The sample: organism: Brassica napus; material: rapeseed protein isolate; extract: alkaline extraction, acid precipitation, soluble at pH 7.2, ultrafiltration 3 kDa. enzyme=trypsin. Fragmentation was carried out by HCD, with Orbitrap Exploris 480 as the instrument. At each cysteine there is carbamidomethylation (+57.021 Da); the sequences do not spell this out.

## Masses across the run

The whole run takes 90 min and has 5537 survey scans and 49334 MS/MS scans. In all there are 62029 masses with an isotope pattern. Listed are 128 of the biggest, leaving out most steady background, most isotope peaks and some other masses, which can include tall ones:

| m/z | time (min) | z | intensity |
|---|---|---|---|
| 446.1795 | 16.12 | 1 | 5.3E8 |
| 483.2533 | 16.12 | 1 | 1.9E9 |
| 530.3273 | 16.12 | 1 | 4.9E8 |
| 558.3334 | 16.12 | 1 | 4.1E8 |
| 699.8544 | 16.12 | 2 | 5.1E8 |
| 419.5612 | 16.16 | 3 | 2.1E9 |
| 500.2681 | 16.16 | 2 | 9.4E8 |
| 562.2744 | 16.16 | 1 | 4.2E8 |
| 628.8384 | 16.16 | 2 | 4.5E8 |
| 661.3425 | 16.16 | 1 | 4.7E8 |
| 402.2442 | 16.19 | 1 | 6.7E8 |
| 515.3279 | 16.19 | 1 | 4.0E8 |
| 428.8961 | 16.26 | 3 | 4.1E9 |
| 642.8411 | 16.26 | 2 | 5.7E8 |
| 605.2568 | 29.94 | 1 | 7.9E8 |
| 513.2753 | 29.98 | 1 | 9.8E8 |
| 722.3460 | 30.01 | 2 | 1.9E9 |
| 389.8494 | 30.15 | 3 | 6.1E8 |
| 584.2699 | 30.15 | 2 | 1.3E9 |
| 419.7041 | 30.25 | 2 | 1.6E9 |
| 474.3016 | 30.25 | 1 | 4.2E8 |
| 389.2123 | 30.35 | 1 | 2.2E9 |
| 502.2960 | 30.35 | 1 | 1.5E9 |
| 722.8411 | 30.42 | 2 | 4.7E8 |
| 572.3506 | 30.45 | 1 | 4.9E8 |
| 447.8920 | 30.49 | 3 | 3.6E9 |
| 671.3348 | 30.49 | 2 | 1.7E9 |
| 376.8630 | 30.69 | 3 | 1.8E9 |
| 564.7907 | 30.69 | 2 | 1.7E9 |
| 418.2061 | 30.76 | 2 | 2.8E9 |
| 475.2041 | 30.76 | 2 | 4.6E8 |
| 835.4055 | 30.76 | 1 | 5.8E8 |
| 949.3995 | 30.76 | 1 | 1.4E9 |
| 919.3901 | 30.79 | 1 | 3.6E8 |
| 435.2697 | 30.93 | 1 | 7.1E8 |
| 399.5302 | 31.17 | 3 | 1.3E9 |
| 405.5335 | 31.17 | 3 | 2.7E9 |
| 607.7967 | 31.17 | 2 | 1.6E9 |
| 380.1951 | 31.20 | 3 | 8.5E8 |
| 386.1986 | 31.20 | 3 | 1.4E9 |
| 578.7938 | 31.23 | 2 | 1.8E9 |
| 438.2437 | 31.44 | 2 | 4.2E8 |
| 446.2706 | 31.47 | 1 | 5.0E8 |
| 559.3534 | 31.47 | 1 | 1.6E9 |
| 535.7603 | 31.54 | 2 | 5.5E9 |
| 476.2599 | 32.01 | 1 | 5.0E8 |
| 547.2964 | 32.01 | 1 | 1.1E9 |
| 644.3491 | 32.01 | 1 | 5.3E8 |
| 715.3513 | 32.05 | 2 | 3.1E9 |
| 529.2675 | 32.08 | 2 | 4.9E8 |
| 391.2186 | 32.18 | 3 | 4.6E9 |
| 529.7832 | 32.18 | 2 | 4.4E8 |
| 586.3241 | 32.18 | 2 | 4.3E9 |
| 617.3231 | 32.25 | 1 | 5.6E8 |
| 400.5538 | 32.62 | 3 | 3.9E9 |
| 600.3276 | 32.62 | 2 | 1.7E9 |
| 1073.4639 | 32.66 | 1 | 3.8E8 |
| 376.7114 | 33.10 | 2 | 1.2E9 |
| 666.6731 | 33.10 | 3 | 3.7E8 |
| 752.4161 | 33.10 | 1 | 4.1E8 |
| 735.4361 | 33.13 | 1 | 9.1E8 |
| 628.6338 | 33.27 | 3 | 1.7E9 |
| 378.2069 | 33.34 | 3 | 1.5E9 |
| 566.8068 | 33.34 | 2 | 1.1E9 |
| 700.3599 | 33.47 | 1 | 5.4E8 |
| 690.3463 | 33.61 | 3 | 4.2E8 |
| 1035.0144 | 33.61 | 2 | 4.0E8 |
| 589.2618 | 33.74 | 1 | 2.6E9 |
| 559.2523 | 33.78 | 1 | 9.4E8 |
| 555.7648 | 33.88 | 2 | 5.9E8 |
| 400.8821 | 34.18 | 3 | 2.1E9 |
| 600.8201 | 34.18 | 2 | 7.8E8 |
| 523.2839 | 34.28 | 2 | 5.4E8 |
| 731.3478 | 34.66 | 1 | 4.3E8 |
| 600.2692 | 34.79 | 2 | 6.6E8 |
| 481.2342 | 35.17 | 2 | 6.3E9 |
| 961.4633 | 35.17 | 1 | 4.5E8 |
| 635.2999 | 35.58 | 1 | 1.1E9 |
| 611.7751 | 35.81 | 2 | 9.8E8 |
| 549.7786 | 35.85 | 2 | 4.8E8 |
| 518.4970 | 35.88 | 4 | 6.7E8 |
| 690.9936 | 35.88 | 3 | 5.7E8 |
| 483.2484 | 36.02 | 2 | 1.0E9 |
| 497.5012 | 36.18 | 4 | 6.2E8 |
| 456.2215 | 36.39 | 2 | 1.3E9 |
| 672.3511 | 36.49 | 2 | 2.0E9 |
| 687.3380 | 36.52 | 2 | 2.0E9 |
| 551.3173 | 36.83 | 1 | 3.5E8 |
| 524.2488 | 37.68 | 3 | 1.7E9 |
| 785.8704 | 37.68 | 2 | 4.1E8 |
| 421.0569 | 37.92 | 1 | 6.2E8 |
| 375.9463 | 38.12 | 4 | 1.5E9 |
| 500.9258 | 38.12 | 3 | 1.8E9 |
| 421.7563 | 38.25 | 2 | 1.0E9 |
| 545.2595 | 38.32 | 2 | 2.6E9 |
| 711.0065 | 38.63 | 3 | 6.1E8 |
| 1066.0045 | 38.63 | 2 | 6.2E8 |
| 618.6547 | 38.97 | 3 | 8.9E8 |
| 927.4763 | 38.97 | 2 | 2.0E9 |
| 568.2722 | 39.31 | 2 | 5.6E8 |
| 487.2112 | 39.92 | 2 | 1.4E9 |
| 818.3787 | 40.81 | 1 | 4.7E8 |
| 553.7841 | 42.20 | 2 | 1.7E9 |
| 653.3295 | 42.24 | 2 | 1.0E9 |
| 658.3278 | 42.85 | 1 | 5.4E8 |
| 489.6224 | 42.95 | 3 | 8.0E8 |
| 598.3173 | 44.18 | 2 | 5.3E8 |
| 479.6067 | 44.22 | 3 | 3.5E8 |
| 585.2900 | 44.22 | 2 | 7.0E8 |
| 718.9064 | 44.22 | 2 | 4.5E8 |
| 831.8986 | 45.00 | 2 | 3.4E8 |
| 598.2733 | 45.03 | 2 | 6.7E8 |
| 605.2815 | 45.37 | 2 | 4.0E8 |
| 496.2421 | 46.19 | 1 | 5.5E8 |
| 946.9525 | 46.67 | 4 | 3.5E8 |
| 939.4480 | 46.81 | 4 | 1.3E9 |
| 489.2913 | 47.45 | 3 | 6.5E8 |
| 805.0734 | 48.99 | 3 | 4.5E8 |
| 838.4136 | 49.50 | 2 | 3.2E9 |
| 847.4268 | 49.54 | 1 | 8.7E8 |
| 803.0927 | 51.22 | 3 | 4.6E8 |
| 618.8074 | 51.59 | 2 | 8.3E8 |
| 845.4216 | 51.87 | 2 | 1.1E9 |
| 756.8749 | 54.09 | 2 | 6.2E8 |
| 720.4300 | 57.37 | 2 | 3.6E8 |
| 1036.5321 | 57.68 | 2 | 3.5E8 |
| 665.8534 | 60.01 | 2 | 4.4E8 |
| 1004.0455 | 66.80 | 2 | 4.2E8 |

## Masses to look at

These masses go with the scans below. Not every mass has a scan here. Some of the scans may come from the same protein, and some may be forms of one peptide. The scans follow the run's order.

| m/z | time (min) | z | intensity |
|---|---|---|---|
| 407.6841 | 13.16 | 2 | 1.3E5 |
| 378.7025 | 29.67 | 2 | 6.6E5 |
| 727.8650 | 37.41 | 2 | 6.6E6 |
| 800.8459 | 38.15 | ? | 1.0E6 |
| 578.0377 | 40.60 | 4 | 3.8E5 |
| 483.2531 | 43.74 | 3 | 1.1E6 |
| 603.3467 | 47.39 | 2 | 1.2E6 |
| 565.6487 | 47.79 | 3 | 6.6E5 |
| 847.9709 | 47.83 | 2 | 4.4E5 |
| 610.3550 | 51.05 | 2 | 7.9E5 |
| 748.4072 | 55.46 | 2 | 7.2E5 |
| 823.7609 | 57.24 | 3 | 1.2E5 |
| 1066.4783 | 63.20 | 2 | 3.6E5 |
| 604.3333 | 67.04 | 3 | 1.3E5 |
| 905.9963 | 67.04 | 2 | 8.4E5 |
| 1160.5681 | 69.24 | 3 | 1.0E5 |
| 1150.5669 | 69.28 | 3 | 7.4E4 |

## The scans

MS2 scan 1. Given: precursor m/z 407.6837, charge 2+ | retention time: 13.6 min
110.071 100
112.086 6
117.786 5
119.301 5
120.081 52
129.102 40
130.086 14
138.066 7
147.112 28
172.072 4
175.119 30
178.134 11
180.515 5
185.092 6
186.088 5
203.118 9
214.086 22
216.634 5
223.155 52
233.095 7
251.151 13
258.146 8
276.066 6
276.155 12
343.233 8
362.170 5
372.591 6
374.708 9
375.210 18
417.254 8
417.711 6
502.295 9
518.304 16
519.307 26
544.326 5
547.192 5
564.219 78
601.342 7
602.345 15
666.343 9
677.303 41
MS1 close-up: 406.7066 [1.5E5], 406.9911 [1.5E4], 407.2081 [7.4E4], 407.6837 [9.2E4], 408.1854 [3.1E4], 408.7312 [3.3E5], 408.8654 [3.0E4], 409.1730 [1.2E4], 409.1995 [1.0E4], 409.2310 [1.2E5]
What each peak is: 110.071 is immonium H | 112.086 is immonium R-NH3 | 175.119 is y1 | 223.155 is a2 | 251.151 is b2 | 276.066 is CD internal | 547.192 is y5-NH3 | 564.219 is y5 | 677.303 is y6
Peptide: HIGGCDR - 85%

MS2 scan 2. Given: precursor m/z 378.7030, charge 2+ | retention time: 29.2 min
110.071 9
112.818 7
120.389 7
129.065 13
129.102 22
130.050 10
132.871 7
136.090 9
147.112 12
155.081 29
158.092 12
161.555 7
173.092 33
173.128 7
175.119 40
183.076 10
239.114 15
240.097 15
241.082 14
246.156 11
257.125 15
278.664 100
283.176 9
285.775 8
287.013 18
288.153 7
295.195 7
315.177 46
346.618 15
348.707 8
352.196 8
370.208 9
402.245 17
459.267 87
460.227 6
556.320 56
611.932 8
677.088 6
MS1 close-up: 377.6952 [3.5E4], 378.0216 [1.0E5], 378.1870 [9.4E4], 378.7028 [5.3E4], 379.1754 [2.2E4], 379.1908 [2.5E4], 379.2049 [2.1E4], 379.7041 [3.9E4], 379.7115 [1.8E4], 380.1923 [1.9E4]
What each peak is: 155.081 is PG internal | 158.092 is y1-NH3 | 173.092 is a2 | 175.119 is y1 | 183.076 is b2-H2O | 278.664 is y5++ | 402.245 is y3 | 459.267 is y4 | 556.320 is y5
Peptide: EAPGVQR - 50%; else EAPGGVAR - 15%

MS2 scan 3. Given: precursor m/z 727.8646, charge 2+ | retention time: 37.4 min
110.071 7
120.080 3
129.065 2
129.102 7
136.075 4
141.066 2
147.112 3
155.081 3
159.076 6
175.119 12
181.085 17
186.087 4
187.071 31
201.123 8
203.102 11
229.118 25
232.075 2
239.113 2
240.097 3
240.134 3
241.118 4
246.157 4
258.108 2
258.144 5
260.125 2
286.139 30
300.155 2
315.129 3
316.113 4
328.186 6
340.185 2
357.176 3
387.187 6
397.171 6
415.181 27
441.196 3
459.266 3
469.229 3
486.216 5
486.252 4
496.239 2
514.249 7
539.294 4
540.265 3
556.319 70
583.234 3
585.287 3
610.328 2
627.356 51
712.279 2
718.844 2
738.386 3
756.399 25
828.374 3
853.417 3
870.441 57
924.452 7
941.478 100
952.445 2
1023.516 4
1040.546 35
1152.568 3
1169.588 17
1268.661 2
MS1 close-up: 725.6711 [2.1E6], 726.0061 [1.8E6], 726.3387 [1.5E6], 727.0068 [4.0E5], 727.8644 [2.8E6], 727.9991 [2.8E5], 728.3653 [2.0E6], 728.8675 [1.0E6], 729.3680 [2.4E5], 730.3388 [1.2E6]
What each peak is: 155.081 is PG internal | 159.076 is a2 | 175.119 is y1 | 186.087 is AN internal | 187.071 is b2 | 201.123 is EV-CO internal | 229.118 is EV internal | 246.157 is y2 | 258.144 is a3 | 286.139 is b3 | 300.155 is EVA internal | 315.129 is ANE internal | 328.186 is VEV internal | 387.187 is a4 | 397.171 is b4-H2O | 415.181 is b4 | 459.266 is y5 | 486.252 is a5 | 496.239 is b5-H2O | 514.249 is b5 | 539.294 is y6-NH3 | 556.319 is y6 | 585.287 is b6 | 610.328 is y7-NH3 | 627.356 is y7 | 738.386 is y8-H2O | 756.399 is y8 | 828.374 is b8 | 853.417 is y9-NH3 | 870.441 is y9 | 924.452 is y10-NH3 | 941.478 is y10 | 1023.516 is y11-NH3 | 1040.546 is y11 | 1152.568 is y12-NH3 | 1169.588 is y12 | 1268.661 is y13
Peptide: GEVEVANEAPGGVAR - 99%

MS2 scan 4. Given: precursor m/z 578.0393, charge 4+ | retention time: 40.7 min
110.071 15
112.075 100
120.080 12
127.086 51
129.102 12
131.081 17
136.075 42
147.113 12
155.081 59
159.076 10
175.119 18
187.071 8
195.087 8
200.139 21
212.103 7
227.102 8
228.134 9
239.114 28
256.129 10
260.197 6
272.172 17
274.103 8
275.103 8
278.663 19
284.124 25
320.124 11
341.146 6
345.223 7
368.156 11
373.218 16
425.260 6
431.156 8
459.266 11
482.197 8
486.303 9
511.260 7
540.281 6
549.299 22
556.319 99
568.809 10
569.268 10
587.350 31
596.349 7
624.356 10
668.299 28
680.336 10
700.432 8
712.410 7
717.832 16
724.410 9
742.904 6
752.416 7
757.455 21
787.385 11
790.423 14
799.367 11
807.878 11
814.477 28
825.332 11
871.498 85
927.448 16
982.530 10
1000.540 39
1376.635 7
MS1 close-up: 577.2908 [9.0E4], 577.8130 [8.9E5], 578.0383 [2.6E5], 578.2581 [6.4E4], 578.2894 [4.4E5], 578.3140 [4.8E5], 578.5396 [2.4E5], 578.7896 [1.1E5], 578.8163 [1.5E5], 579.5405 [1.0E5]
What each peak is: -
Peptide: unassigned
Seems to contain ions of: GPEGGGLTLTPR [z=2] - 155.081 is b2 | 175.119 is y1 | 272.172 is y2 | 284.124 is b3 | 341.146 is b4 | 373.218 is y3 | 486.303 is y4 | 587.350 is y5 | 700.432 is y6 | 757.455 is y7 | 814.477 is y8 | 871.498 is y9 | 1000.540 is y10

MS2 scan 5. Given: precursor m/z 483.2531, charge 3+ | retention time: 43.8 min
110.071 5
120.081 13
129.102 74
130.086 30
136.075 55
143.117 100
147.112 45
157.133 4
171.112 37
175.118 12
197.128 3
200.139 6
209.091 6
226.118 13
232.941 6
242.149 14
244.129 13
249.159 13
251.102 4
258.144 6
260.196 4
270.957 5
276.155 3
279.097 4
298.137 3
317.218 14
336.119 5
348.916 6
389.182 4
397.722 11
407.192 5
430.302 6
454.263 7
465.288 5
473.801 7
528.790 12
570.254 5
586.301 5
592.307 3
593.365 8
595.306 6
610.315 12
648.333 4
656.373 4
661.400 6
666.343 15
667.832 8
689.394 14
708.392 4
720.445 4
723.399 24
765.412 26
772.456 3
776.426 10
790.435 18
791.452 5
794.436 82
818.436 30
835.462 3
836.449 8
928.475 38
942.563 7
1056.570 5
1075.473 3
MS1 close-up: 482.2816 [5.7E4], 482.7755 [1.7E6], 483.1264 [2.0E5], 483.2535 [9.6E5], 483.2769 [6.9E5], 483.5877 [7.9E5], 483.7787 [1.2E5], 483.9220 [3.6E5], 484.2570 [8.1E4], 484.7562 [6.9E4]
What each peak is: 129.102 is y1-H2O | 130.086 is y1-NH3 | 136.075 is immonium Y | 147.112 is y1 | 249.159 is a2 | 260.196 is y2 | 317.218 is y3 | 336.119 is YGD internal | 407.192 is YDK internal | 430.302 is y4 | 528.790 is y9++ | 570.254 is YDKY internal | 586.301 is y10++ | 593.365 is y5 | 667.832 is y11++ | 708.392 is y6 | 765.412 is y7 | 928.475 is y8 | 1056.570 is y9
Peptide: IYDKYGDYIGIK - 99%

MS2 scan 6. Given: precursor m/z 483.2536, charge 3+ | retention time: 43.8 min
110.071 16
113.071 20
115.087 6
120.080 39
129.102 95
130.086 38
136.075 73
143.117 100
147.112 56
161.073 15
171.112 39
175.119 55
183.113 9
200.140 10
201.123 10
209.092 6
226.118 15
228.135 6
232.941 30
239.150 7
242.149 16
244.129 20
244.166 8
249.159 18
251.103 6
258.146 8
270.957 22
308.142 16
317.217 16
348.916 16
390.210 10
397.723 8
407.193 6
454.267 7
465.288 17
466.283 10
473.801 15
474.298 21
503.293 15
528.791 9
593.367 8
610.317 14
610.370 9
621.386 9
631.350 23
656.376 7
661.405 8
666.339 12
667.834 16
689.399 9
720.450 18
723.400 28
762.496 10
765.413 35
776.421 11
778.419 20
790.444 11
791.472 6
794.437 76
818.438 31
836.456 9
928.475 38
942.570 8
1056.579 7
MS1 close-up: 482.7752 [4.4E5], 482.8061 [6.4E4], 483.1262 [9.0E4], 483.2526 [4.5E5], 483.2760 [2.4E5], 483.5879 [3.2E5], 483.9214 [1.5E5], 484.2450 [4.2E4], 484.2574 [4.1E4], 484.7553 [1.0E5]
Same precursor as scan 5 and at about the same time. The peaks in common include scan 5's y1, y3, y5, y7, y8, y9, y9++ and y11++.
What each peak is: 129.102 is y1-H2O | 130.086 is y1-NH3 | 136.075 is immonium Y | 147.112 is y1 | 249.159 is a2 | 317.217 is y3 | 407.193 is YDK internal | 528.791 is y9++ | 593.367 is y5 | 667.834 is y11++ | 765.413 is y7 | 928.475 is y8 | 1056.579 is y9
Peptide: IYDKYGDYIGIK - 99%

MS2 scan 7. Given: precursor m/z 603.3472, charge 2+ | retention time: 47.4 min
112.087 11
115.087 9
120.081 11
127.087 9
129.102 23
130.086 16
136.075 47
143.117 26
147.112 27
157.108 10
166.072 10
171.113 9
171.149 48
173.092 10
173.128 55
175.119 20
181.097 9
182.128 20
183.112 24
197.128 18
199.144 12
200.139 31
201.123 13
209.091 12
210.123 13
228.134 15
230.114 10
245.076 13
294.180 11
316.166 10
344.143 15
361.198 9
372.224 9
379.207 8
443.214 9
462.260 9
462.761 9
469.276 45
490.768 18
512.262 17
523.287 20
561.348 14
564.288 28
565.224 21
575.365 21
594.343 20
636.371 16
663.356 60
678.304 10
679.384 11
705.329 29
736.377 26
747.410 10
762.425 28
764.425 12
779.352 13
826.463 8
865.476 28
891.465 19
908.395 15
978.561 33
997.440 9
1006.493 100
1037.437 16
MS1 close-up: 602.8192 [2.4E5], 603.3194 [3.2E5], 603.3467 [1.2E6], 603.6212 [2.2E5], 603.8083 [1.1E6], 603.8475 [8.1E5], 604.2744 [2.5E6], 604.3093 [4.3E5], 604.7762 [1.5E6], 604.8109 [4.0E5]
What each peak is: 120.081 is immonium F | 129.102 is y1-H2O | 130.086 is y1-NH3 | 147.112 is y1 | 200.139 is a2 | 210.123 is b2-H2O | 228.134 is b2 | 230.114 is GAT internal | 294.180 is y2 | 523.287 is y5 | 594.343 is parent-H2O++ | 636.371 is y6 | 747.410 is y7-NH3 | 764.425 is y7 | 865.476 is y8 | 978.561 is y9
Peptide: QVLTQLGATFK - 99%

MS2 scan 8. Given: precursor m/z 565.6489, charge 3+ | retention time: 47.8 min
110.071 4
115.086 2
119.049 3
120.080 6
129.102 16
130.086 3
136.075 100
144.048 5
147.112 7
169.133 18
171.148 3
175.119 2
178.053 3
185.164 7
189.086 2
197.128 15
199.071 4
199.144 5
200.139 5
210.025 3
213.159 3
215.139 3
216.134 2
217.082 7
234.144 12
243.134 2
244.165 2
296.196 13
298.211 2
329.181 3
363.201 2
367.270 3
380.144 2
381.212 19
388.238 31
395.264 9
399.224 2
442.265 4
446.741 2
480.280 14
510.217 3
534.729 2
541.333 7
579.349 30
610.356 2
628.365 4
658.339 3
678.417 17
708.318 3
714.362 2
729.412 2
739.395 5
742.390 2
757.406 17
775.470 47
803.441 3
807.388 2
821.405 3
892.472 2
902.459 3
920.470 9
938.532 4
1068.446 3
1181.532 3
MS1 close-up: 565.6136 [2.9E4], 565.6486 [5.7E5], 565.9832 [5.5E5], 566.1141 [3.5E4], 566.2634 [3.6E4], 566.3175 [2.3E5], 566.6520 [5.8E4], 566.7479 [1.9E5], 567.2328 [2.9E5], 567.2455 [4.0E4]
What each peak is: 120.080 is immonium F | 129.102 is y1-H2O | 130.086 is y1-NH3 | 136.075 is immonium Y | 147.112 is y1 | 169.133 is PV-CO internal | 171.148 is VV-CO internal | 185.164 is IV-CO internal | 189.086 is SE-CO internal | 197.128 is PV internal | 199.071 is SE-H2O internal | 199.144 is VV internal | 200.139 is b2 | 213.159 is IV internal | 215.139 is EI-CO internal | 216.134 is y2-H2O | 217.082 is SE internal | 234.144 is y2 | 243.134 is EI internal | 296.196 is PVV internal | 298.211 is VVV internal | 329.181 is b3 | 363.201 is y3-H2O | 380.144 is SEY internal | 381.212 is y3 | 388.238 is y7++ | 395.264 is PVVV internal | 442.265 is b4 | 480.280 is y4 | 541.333 is b5 | 579.349 is y5 | 610.356 is b6-H2O | 628.365 is b6 | 678.417 is y6 | 729.412 is a7 | 739.395 is b7-H2O | 757.406 is b7 | 775.470 is y7 | 803.441 is y14-H2O++ | 892.472 is a8 | 902.459 is b8-H2O | 920.470 is b8 | 938.532 is y8
Peptide: AKEIVSEYPVVVFSK - 99%

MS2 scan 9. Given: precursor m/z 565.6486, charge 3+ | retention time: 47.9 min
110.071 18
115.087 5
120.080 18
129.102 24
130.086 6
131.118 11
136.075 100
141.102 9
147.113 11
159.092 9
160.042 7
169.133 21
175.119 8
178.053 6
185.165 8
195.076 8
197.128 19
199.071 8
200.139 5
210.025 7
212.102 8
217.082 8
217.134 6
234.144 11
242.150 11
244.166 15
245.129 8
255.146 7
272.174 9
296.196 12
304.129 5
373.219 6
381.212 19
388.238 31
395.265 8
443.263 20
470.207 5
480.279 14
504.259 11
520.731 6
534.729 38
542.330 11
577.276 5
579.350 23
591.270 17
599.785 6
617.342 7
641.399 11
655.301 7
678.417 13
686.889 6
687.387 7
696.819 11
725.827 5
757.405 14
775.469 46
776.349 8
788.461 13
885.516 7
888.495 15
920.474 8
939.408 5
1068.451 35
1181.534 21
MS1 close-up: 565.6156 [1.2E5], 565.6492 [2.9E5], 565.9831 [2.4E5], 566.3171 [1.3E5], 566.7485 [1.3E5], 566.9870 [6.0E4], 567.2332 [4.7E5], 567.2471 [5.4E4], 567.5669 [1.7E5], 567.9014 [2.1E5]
The same precursor as scan 8 and at about the same time. The peaks in common include that scan's y1, y2, y3, y4, y5, y6, y7 and y7++.
What each peak is: 120.080 is immonium F | 129.102 is y1-H2O | 130.086 is y1-NH3 | 136.075 is immonium Y | 147.113 is y1 | 200.139 is b2 | 234.144 is y2 | 296.196 is PVV internal | 381.212 is y3 | 388.238 is y7++ | 395.265 is PVVV internal | 480.279 is y4 | 542.330 is PVVVF internal | 579.350 is y5 | 678.417 is y6 | 757.405 is b7 | 775.469 is y7 | 920.474 is b8
Peptide: AKEIVSEYPVVVFSK - 99%

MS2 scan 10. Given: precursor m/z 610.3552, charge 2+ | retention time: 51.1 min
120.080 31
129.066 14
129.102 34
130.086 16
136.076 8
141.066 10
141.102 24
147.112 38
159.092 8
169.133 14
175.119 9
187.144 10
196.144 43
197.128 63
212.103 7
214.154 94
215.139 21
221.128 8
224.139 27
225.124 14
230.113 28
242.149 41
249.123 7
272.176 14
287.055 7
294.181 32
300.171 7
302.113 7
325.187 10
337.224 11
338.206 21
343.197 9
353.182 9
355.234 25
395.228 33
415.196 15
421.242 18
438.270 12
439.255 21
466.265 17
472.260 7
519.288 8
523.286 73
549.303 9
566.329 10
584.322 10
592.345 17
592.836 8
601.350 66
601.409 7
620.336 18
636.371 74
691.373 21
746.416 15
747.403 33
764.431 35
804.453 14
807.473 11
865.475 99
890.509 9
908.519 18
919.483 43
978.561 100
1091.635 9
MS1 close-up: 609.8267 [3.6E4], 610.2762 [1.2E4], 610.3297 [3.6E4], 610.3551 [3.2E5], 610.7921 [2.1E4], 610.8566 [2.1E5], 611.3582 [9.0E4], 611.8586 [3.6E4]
What each peak is: 120.080 is immonium F | 129.066 is GA internal | 129.102 is y1-H2O | 130.086 is y1-NH3 | 147.112 is y1 | 187.144 is LT-CO internal | 197.128 is LT-H2O internal | 212.103 is TQ-H2O internal | 214.154 is a2 | 215.139 is LT internal | 221.128 is TF-CO internal | 224.139 is b2-H2O | 225.124 is b2-NH3 | 230.113 is TQ internal | 242.149 is b2 | 249.123 is TF internal | 294.181 is y2 | 325.187 is LTQ-H2O internal | 337.224 is b3-H2O | 338.206 is b3-NH3 | 343.197 is LTQ internal | 355.234 is b3 | 395.228 is y3 | 438.270 is b4-H2O | 439.255 is b4-NH3 | 466.265 is y4 | 523.286 is y5 | 566.329 is b5-H2O | 601.350 is parent-H2O++ | 636.371 is y6 | 746.416 is y7-H2O | 747.403 is y7-NH3 | 764.431 is y7 | 807.473 is b8-H2O | 865.475 is y8 | 908.519 is b9-H2O | 978.561 is y9 | 1091.635 is y10
Peptide: QLLTQLGATFK - 99%

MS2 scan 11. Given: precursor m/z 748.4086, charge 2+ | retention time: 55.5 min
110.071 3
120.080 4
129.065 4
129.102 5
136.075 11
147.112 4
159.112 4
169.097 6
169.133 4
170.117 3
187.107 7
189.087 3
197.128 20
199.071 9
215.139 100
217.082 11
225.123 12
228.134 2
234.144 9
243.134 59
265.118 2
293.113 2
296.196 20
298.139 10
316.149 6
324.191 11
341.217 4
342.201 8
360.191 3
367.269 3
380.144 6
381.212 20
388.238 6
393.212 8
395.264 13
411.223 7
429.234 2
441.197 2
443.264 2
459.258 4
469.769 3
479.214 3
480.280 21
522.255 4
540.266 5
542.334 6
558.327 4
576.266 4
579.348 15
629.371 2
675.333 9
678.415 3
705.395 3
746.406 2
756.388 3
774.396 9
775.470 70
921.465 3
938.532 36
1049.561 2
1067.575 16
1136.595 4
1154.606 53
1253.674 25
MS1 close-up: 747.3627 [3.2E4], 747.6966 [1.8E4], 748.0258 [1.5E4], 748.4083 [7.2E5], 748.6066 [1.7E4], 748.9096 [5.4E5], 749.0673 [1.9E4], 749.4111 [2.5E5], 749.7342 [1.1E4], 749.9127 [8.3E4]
Relative to scan 9, the neutral mass is about 199.12 Da lighter. Shared peaks include that scan's y1, y2, y3, y4, y5, y6, y7 and y7++.
What each peak is: 120.080 is immonium F | 129.102 is y1-H2O | 136.075 is immonium Y | 147.112 is y1 | 159.112 is VS-CO internal | 169.097 is VS-H2O internal | 169.133 is PV-CO internal | 187.107 is VS internal | 189.087 is SE-CO internal | 197.128 is PV internal | 199.071 is SE-H2O internal | 215.139 is a2 | 217.082 is SE internal | 225.123 is b2-H2O | 234.144 is y2 | 243.134 is b2 | 265.118 is EY-CO internal | 293.113 is EY internal | 296.196 is PVV internal | 298.139 is VSE-H2O internal | 316.149 is VSE internal | 324.191 is b3-H2O | 342.201 is b3 | 360.191 is YPV internal | 380.144 is SEY internal | 381.212 is y3 | 388.238 is y7++ | 395.264 is PVVV internal | 411.223 is b4-H2O | 429.234 is b4 | 459.258 is YPVV internal | 469.769 is y8++ | 479.214 is VSEY internal | 480.280 is y4 | 540.266 is b5-H2O | 542.334 is PVVVF internal | 579.348 is y5 | 678.415 is y6 | 775.470 is y7 | 938.532 is y8 | 1049.561 is y9-H2O | 1067.575 is y9 | 1136.595 is y10-H2O | 1154.606 is y10 | 1253.674 is y11
Peptide: EIVSEYPVVVFSK - 99%

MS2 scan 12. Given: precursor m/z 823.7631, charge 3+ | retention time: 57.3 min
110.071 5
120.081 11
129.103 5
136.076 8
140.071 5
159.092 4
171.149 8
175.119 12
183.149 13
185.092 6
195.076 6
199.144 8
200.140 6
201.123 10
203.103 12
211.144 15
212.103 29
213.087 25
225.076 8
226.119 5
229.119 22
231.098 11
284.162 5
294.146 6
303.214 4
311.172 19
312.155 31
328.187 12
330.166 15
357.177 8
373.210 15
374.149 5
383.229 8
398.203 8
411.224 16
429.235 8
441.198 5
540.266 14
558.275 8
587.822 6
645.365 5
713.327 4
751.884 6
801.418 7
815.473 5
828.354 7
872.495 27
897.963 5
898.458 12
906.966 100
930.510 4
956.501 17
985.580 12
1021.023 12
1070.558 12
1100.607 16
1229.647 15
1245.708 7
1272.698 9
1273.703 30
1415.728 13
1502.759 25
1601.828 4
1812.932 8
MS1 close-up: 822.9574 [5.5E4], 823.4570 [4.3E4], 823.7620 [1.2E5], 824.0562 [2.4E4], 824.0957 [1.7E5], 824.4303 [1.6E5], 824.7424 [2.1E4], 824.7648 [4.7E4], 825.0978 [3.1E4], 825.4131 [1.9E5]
What each peak is: 159.092 is immonium W | 171.149 is VV-CO internal | 175.119 is y1 | 199.144 is VV internal | 201.123 is TV internal | 203.103 is a2 | 212.103 is PN internal | 213.087 is b2-H2O | 229.119 is VE internal | 231.098 is b2 | 303.214 is y2 | 311.172 is VPN internal | 312.155 is b3-H2O | 328.187 is VVE internal | 330.166 is b3 | 357.177 is LEN internal | 398.203 is PNVS internal | 411.224 is b4-H2O | 429.235 is b4 | 540.266 is b5-H2O | 558.275 is b5 | 645.365 is y5 | 713.327 is PNVSWE internal | 751.884 is y13++ | 801.418 is y14++ | 815.473 is y7 | 872.495 is y8 | 897.963 is y16-H2O++ | 898.458 is y16-NH3++ | 906.966 is y16++ | 956.501 is y17++ | 985.580 is y9 | 1021.023 is y18++ | 1070.558 is y19++ | 1100.607 is y10 | 1229.647 is y11 | 1415.728 is y12 | 1502.759 is y13 | 1601.828 is y14 | 1812.932 is y16
Peptide: ETVVEVPNVSWEDIGGLENVKR - 90%

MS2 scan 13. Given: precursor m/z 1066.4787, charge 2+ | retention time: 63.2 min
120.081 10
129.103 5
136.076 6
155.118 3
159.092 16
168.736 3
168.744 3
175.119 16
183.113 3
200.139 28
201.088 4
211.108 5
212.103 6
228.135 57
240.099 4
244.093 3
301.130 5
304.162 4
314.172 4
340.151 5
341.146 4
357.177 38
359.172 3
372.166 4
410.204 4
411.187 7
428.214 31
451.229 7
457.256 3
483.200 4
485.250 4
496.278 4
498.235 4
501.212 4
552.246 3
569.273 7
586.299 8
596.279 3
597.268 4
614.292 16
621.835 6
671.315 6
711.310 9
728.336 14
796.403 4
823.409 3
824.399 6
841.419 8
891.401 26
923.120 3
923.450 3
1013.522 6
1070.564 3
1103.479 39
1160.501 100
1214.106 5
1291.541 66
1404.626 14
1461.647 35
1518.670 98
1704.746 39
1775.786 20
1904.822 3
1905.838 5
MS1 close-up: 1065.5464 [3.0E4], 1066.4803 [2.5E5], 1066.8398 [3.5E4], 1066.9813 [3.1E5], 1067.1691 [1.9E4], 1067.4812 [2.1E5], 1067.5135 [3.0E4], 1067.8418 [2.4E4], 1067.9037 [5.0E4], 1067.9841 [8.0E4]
What each peak is: 120.081 is immonium F | 136.076 is immonium Y | 159.092 is immonium W | 175.119 is y1 | 200.139 is a2 | 201.088 is EA internal | 211.108 is b2-NH3 | 228.135 is b2 | 301.130 is WGG internal | 304.162 is y2 | 314.172 is LEA internal | 340.151 is b3-NH3 | 357.177 is b3 | 359.172 is GGLM internal | 372.166 is AWGG internal | 410.204 is b4-H2O | 411.187 is b4-NH3 | 428.214 is b4 | 451.229 is y3 | 586.299 is a5 | 596.279 is b5-H2O | 597.268 is b5-NH3 | 614.292 is b5 | 671.315 is b6 | 711.310 is b7-NH3 | 728.336 is b7 | 823.409 is b8-H2O | 824.399 is b8-NH3 | 841.419 is b8 | 891.401 is y6 | 1103.479 is y8 | 1160.501 is y9 | 1291.541 is y10 | 1404.626 is b13 | 1461.647 is y12 | 1518.670 is b14 | 1704.746 is y14 | 1775.786 is y15 | 1904.822 is y16 | 1905.838 is y16 13C
Peptide: NLEAWGGLMGPDYNYFER - 99%

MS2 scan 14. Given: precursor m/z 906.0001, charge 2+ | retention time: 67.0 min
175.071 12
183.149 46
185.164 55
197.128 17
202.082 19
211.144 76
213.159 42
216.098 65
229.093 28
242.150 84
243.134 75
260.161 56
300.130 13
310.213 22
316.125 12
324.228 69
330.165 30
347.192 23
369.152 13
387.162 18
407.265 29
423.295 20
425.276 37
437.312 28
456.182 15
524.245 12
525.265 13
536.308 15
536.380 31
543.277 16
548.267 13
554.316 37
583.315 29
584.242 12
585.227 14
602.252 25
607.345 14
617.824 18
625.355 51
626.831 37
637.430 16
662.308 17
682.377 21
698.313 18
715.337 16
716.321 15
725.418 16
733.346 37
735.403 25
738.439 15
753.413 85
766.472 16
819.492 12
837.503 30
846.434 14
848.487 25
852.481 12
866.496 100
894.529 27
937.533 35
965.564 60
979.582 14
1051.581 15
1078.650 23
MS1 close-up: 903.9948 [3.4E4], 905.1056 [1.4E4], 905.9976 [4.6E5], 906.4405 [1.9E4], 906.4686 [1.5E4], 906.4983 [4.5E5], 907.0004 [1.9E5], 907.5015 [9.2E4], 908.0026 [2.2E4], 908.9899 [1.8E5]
What each peak is: 185.164 is a2 | 213.159 is b2 | 242.150 is y2-H2O | 243.134 is y2-NH3 | 260.161 is y2 | 300.130 is ANN internal | 310.213 is b3 | 316.125 is NNS internal | 324.228 is PLL internal | 330.165 is y3-NH3 | 347.192 is y3 | 387.162 is ANNS internal | 423.295 is b4 | 425.276 is PLLT internal | 536.380 is b5 | 548.267 is y5 | 554.316 is PLLTE internal | 625.355 is PLLTEA internal | 637.430 is b6 | 662.308 is y6 | 715.337 is y7-H2O | 716.321 is y7-NH3 | 733.346 is y7 | 766.472 is b7 | 819.492 is b8-H2O | 837.503 is b8 | 846.434 is y8 | 894.529 is b9 | 965.564 is b10 | 1078.650 is b11
Peptide: LVPLLTEAGAIANNSSQL - 99%

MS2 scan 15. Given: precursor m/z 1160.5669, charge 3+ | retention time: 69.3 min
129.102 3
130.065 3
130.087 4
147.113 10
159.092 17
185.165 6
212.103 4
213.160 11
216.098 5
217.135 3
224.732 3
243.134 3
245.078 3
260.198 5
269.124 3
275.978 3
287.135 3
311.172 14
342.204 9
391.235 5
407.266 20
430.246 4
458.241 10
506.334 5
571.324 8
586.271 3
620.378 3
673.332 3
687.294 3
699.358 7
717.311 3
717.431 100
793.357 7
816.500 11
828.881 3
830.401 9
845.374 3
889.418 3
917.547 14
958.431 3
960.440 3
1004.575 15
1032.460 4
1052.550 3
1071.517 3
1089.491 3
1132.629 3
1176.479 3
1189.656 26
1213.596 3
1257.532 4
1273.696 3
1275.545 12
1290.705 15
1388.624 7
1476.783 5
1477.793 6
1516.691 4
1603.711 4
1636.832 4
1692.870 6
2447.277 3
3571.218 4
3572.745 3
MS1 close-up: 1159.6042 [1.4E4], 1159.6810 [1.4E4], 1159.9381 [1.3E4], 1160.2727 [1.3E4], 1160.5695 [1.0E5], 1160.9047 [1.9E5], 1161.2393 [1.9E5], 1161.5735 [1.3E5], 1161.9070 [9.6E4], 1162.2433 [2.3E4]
What each peak is: 129.102 is y1-H2O | 130.087 is y1-NH3 | 147.113 is y1 | 159.092 is immonium W | 185.165 is a2 | 212.103 is PN internal | 213.160 is b2 | 216.098 is QS internal | 243.134 is LE internal | 245.078 is DE internal | 260.198 is y2 | 269.124 is QSA-H2O internal | 287.135 is QSA internal | 311.172 is VPN internal | 342.204 is b3 | 407.266 is y3 | 458.241 is PNVF internal | 506.334 is y4 | 571.324 is PNVFI internal | 620.378 is y5 | 699.358 is b6 | 717.431 is y6 | 816.500 is y7 | 830.401 is b7 | 917.547 is y8 | 1004.575 is y9 | 1032.460 is b9 | 1089.491 is b10 | 1132.629 is y10 | 1189.656 is y11 | 1257.532 is b12-H2O | 1273.696 is y12-NH3 | 1275.545 is b12 | 1290.705 is y12 | 1388.624 is b13 | 1476.783 is y13 | 1477.793 is y13 13C | 1516.691 is b14 | 1603.711 is b15 | 1692.870 is y15
Peptide: VLELDEMSDGGEIQSALSEWTGQSTVPNVFIK - 99%

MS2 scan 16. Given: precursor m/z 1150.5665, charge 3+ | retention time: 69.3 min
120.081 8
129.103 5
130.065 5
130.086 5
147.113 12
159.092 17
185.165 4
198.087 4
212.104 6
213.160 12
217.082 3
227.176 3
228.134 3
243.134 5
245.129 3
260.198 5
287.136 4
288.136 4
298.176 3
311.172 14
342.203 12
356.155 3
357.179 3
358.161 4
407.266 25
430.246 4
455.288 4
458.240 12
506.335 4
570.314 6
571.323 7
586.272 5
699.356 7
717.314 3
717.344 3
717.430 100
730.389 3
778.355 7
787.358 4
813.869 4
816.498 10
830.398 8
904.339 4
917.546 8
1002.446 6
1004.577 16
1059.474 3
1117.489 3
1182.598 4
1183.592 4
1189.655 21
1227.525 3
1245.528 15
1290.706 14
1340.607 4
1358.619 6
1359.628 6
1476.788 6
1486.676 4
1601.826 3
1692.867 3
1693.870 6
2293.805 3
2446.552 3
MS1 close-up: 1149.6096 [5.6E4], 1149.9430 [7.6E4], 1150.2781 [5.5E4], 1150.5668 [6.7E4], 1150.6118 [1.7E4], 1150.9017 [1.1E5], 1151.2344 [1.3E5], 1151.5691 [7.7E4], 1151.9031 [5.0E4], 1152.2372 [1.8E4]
What each peak is: 120.081 is immonium F | 129.103 is y1-H2O | 130.086 is y1-NH3 | 147.113 is y1 | 159.092 is immonium W | 185.165 is a2 | 212.104 is PN internal | 213.160 is b2 | 217.082 is SE internal | 243.134 is LE internal | 260.198 is y2 | 287.136 is QSA internal | 288.136 is WT internal | 298.176 is TVP internal | 311.172 is VPN internal | 342.203 is b3 | 357.179 is GGEI internal | 358.161 is ELD internal | 407.266 is y3 | 455.288 is b4 | 458.240 is PNVF internal | 506.335 is y4 | 570.314 is b5 | 571.323 is PNVFI internal | 699.356 is b6 | 717.430 is y6 | 730.389 is y13-NH3++ | 816.498 is y7 | 830.398 is b7 | 917.546 is y8 | 1002.446 is b9 | 1004.577 is y9 | 1059.474 is b10 | 1189.655 is y11 | 1227.525 is b12-H2O | 1245.528 is b12 | 1290.706 is y12 | 1340.607 is b13-H2O | 1358.619 is b13 | 1359.628 is b13 13C | 1476.788 is y13 | 1486.676 is b14 | 1692.867 is y15
Peptide: VLELDEMGDGGEIQSALSEWTGQSTVPNVFIK - 99%

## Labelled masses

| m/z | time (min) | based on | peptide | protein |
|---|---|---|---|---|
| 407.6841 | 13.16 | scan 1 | HIGGCDR | hypothetical protein (A0A816IQ29) |
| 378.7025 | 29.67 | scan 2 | EAPGVQR (uncertain) | - |
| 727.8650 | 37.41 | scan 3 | GEVEVANEAPGGVAR | a variant or close relative of hypothetical protein (A0A816VLC0) |
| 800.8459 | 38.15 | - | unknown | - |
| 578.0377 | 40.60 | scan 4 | unknown | - |
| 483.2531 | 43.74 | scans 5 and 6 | IYDKYGDYIGIK | hypothetical protein (A0A817AJZ6) |
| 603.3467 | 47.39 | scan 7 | QVLTQLGATFK | hypothetical protein (A0A816IQ29) |
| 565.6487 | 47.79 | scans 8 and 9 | AKEIVSEYPVVVFSK | hypothetical protein (A0A816IQ29) |
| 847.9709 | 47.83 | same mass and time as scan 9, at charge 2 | AKEIVSEYPVVVFSK | hypothetical protein (A0A816IQ29) |
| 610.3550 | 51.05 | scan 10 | QLLTQLGATFK | a variant or close relative of hypothetical protein (A0A816IQ29) |
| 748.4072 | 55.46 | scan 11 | EIVSEYPVVVFSK | hypothetical protein (A0A816IQ29) |
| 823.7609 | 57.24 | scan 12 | ETVVEVPNVSWEDIGGLENVKR | CDC48 |
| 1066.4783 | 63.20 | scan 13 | NLEAWGGLMGPDYNYFER | hypothetical protein (A0A817AJZ6) |
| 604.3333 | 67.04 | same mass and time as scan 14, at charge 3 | LVPLLTEAGAIANNSSQL | hypothetical protein (A0A816IQ29) |
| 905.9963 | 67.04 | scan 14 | LVPLLTEAGAIANNSSQL | hypothetical protein (A0A816IQ29) |
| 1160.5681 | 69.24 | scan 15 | VLELDEMSDGGEIQSALSEWTGQSTVPNVFIK | a variant or close relative of hypothetical protein (A0A816IQ29) |
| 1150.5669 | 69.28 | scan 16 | VLELDEMGDGGEIQSALSEWTGQSTVPNVFIK | hypothetical protein (A0A816IQ29) |

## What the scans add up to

- Scans 1, 7, 8, 9, 10, 11, 14, 15 and 16: 8 peptides of hypothetical protein (DARMORV10_C09P09040.1, A0A816IQ29) or of its close relatives.
- Scans 5, 6 and 13: 2 peptides of hypothetical protein (DARMORV10_A08P23420.1, A0A817AJZ6). These scans cover residues 50-79 of its 178 residues.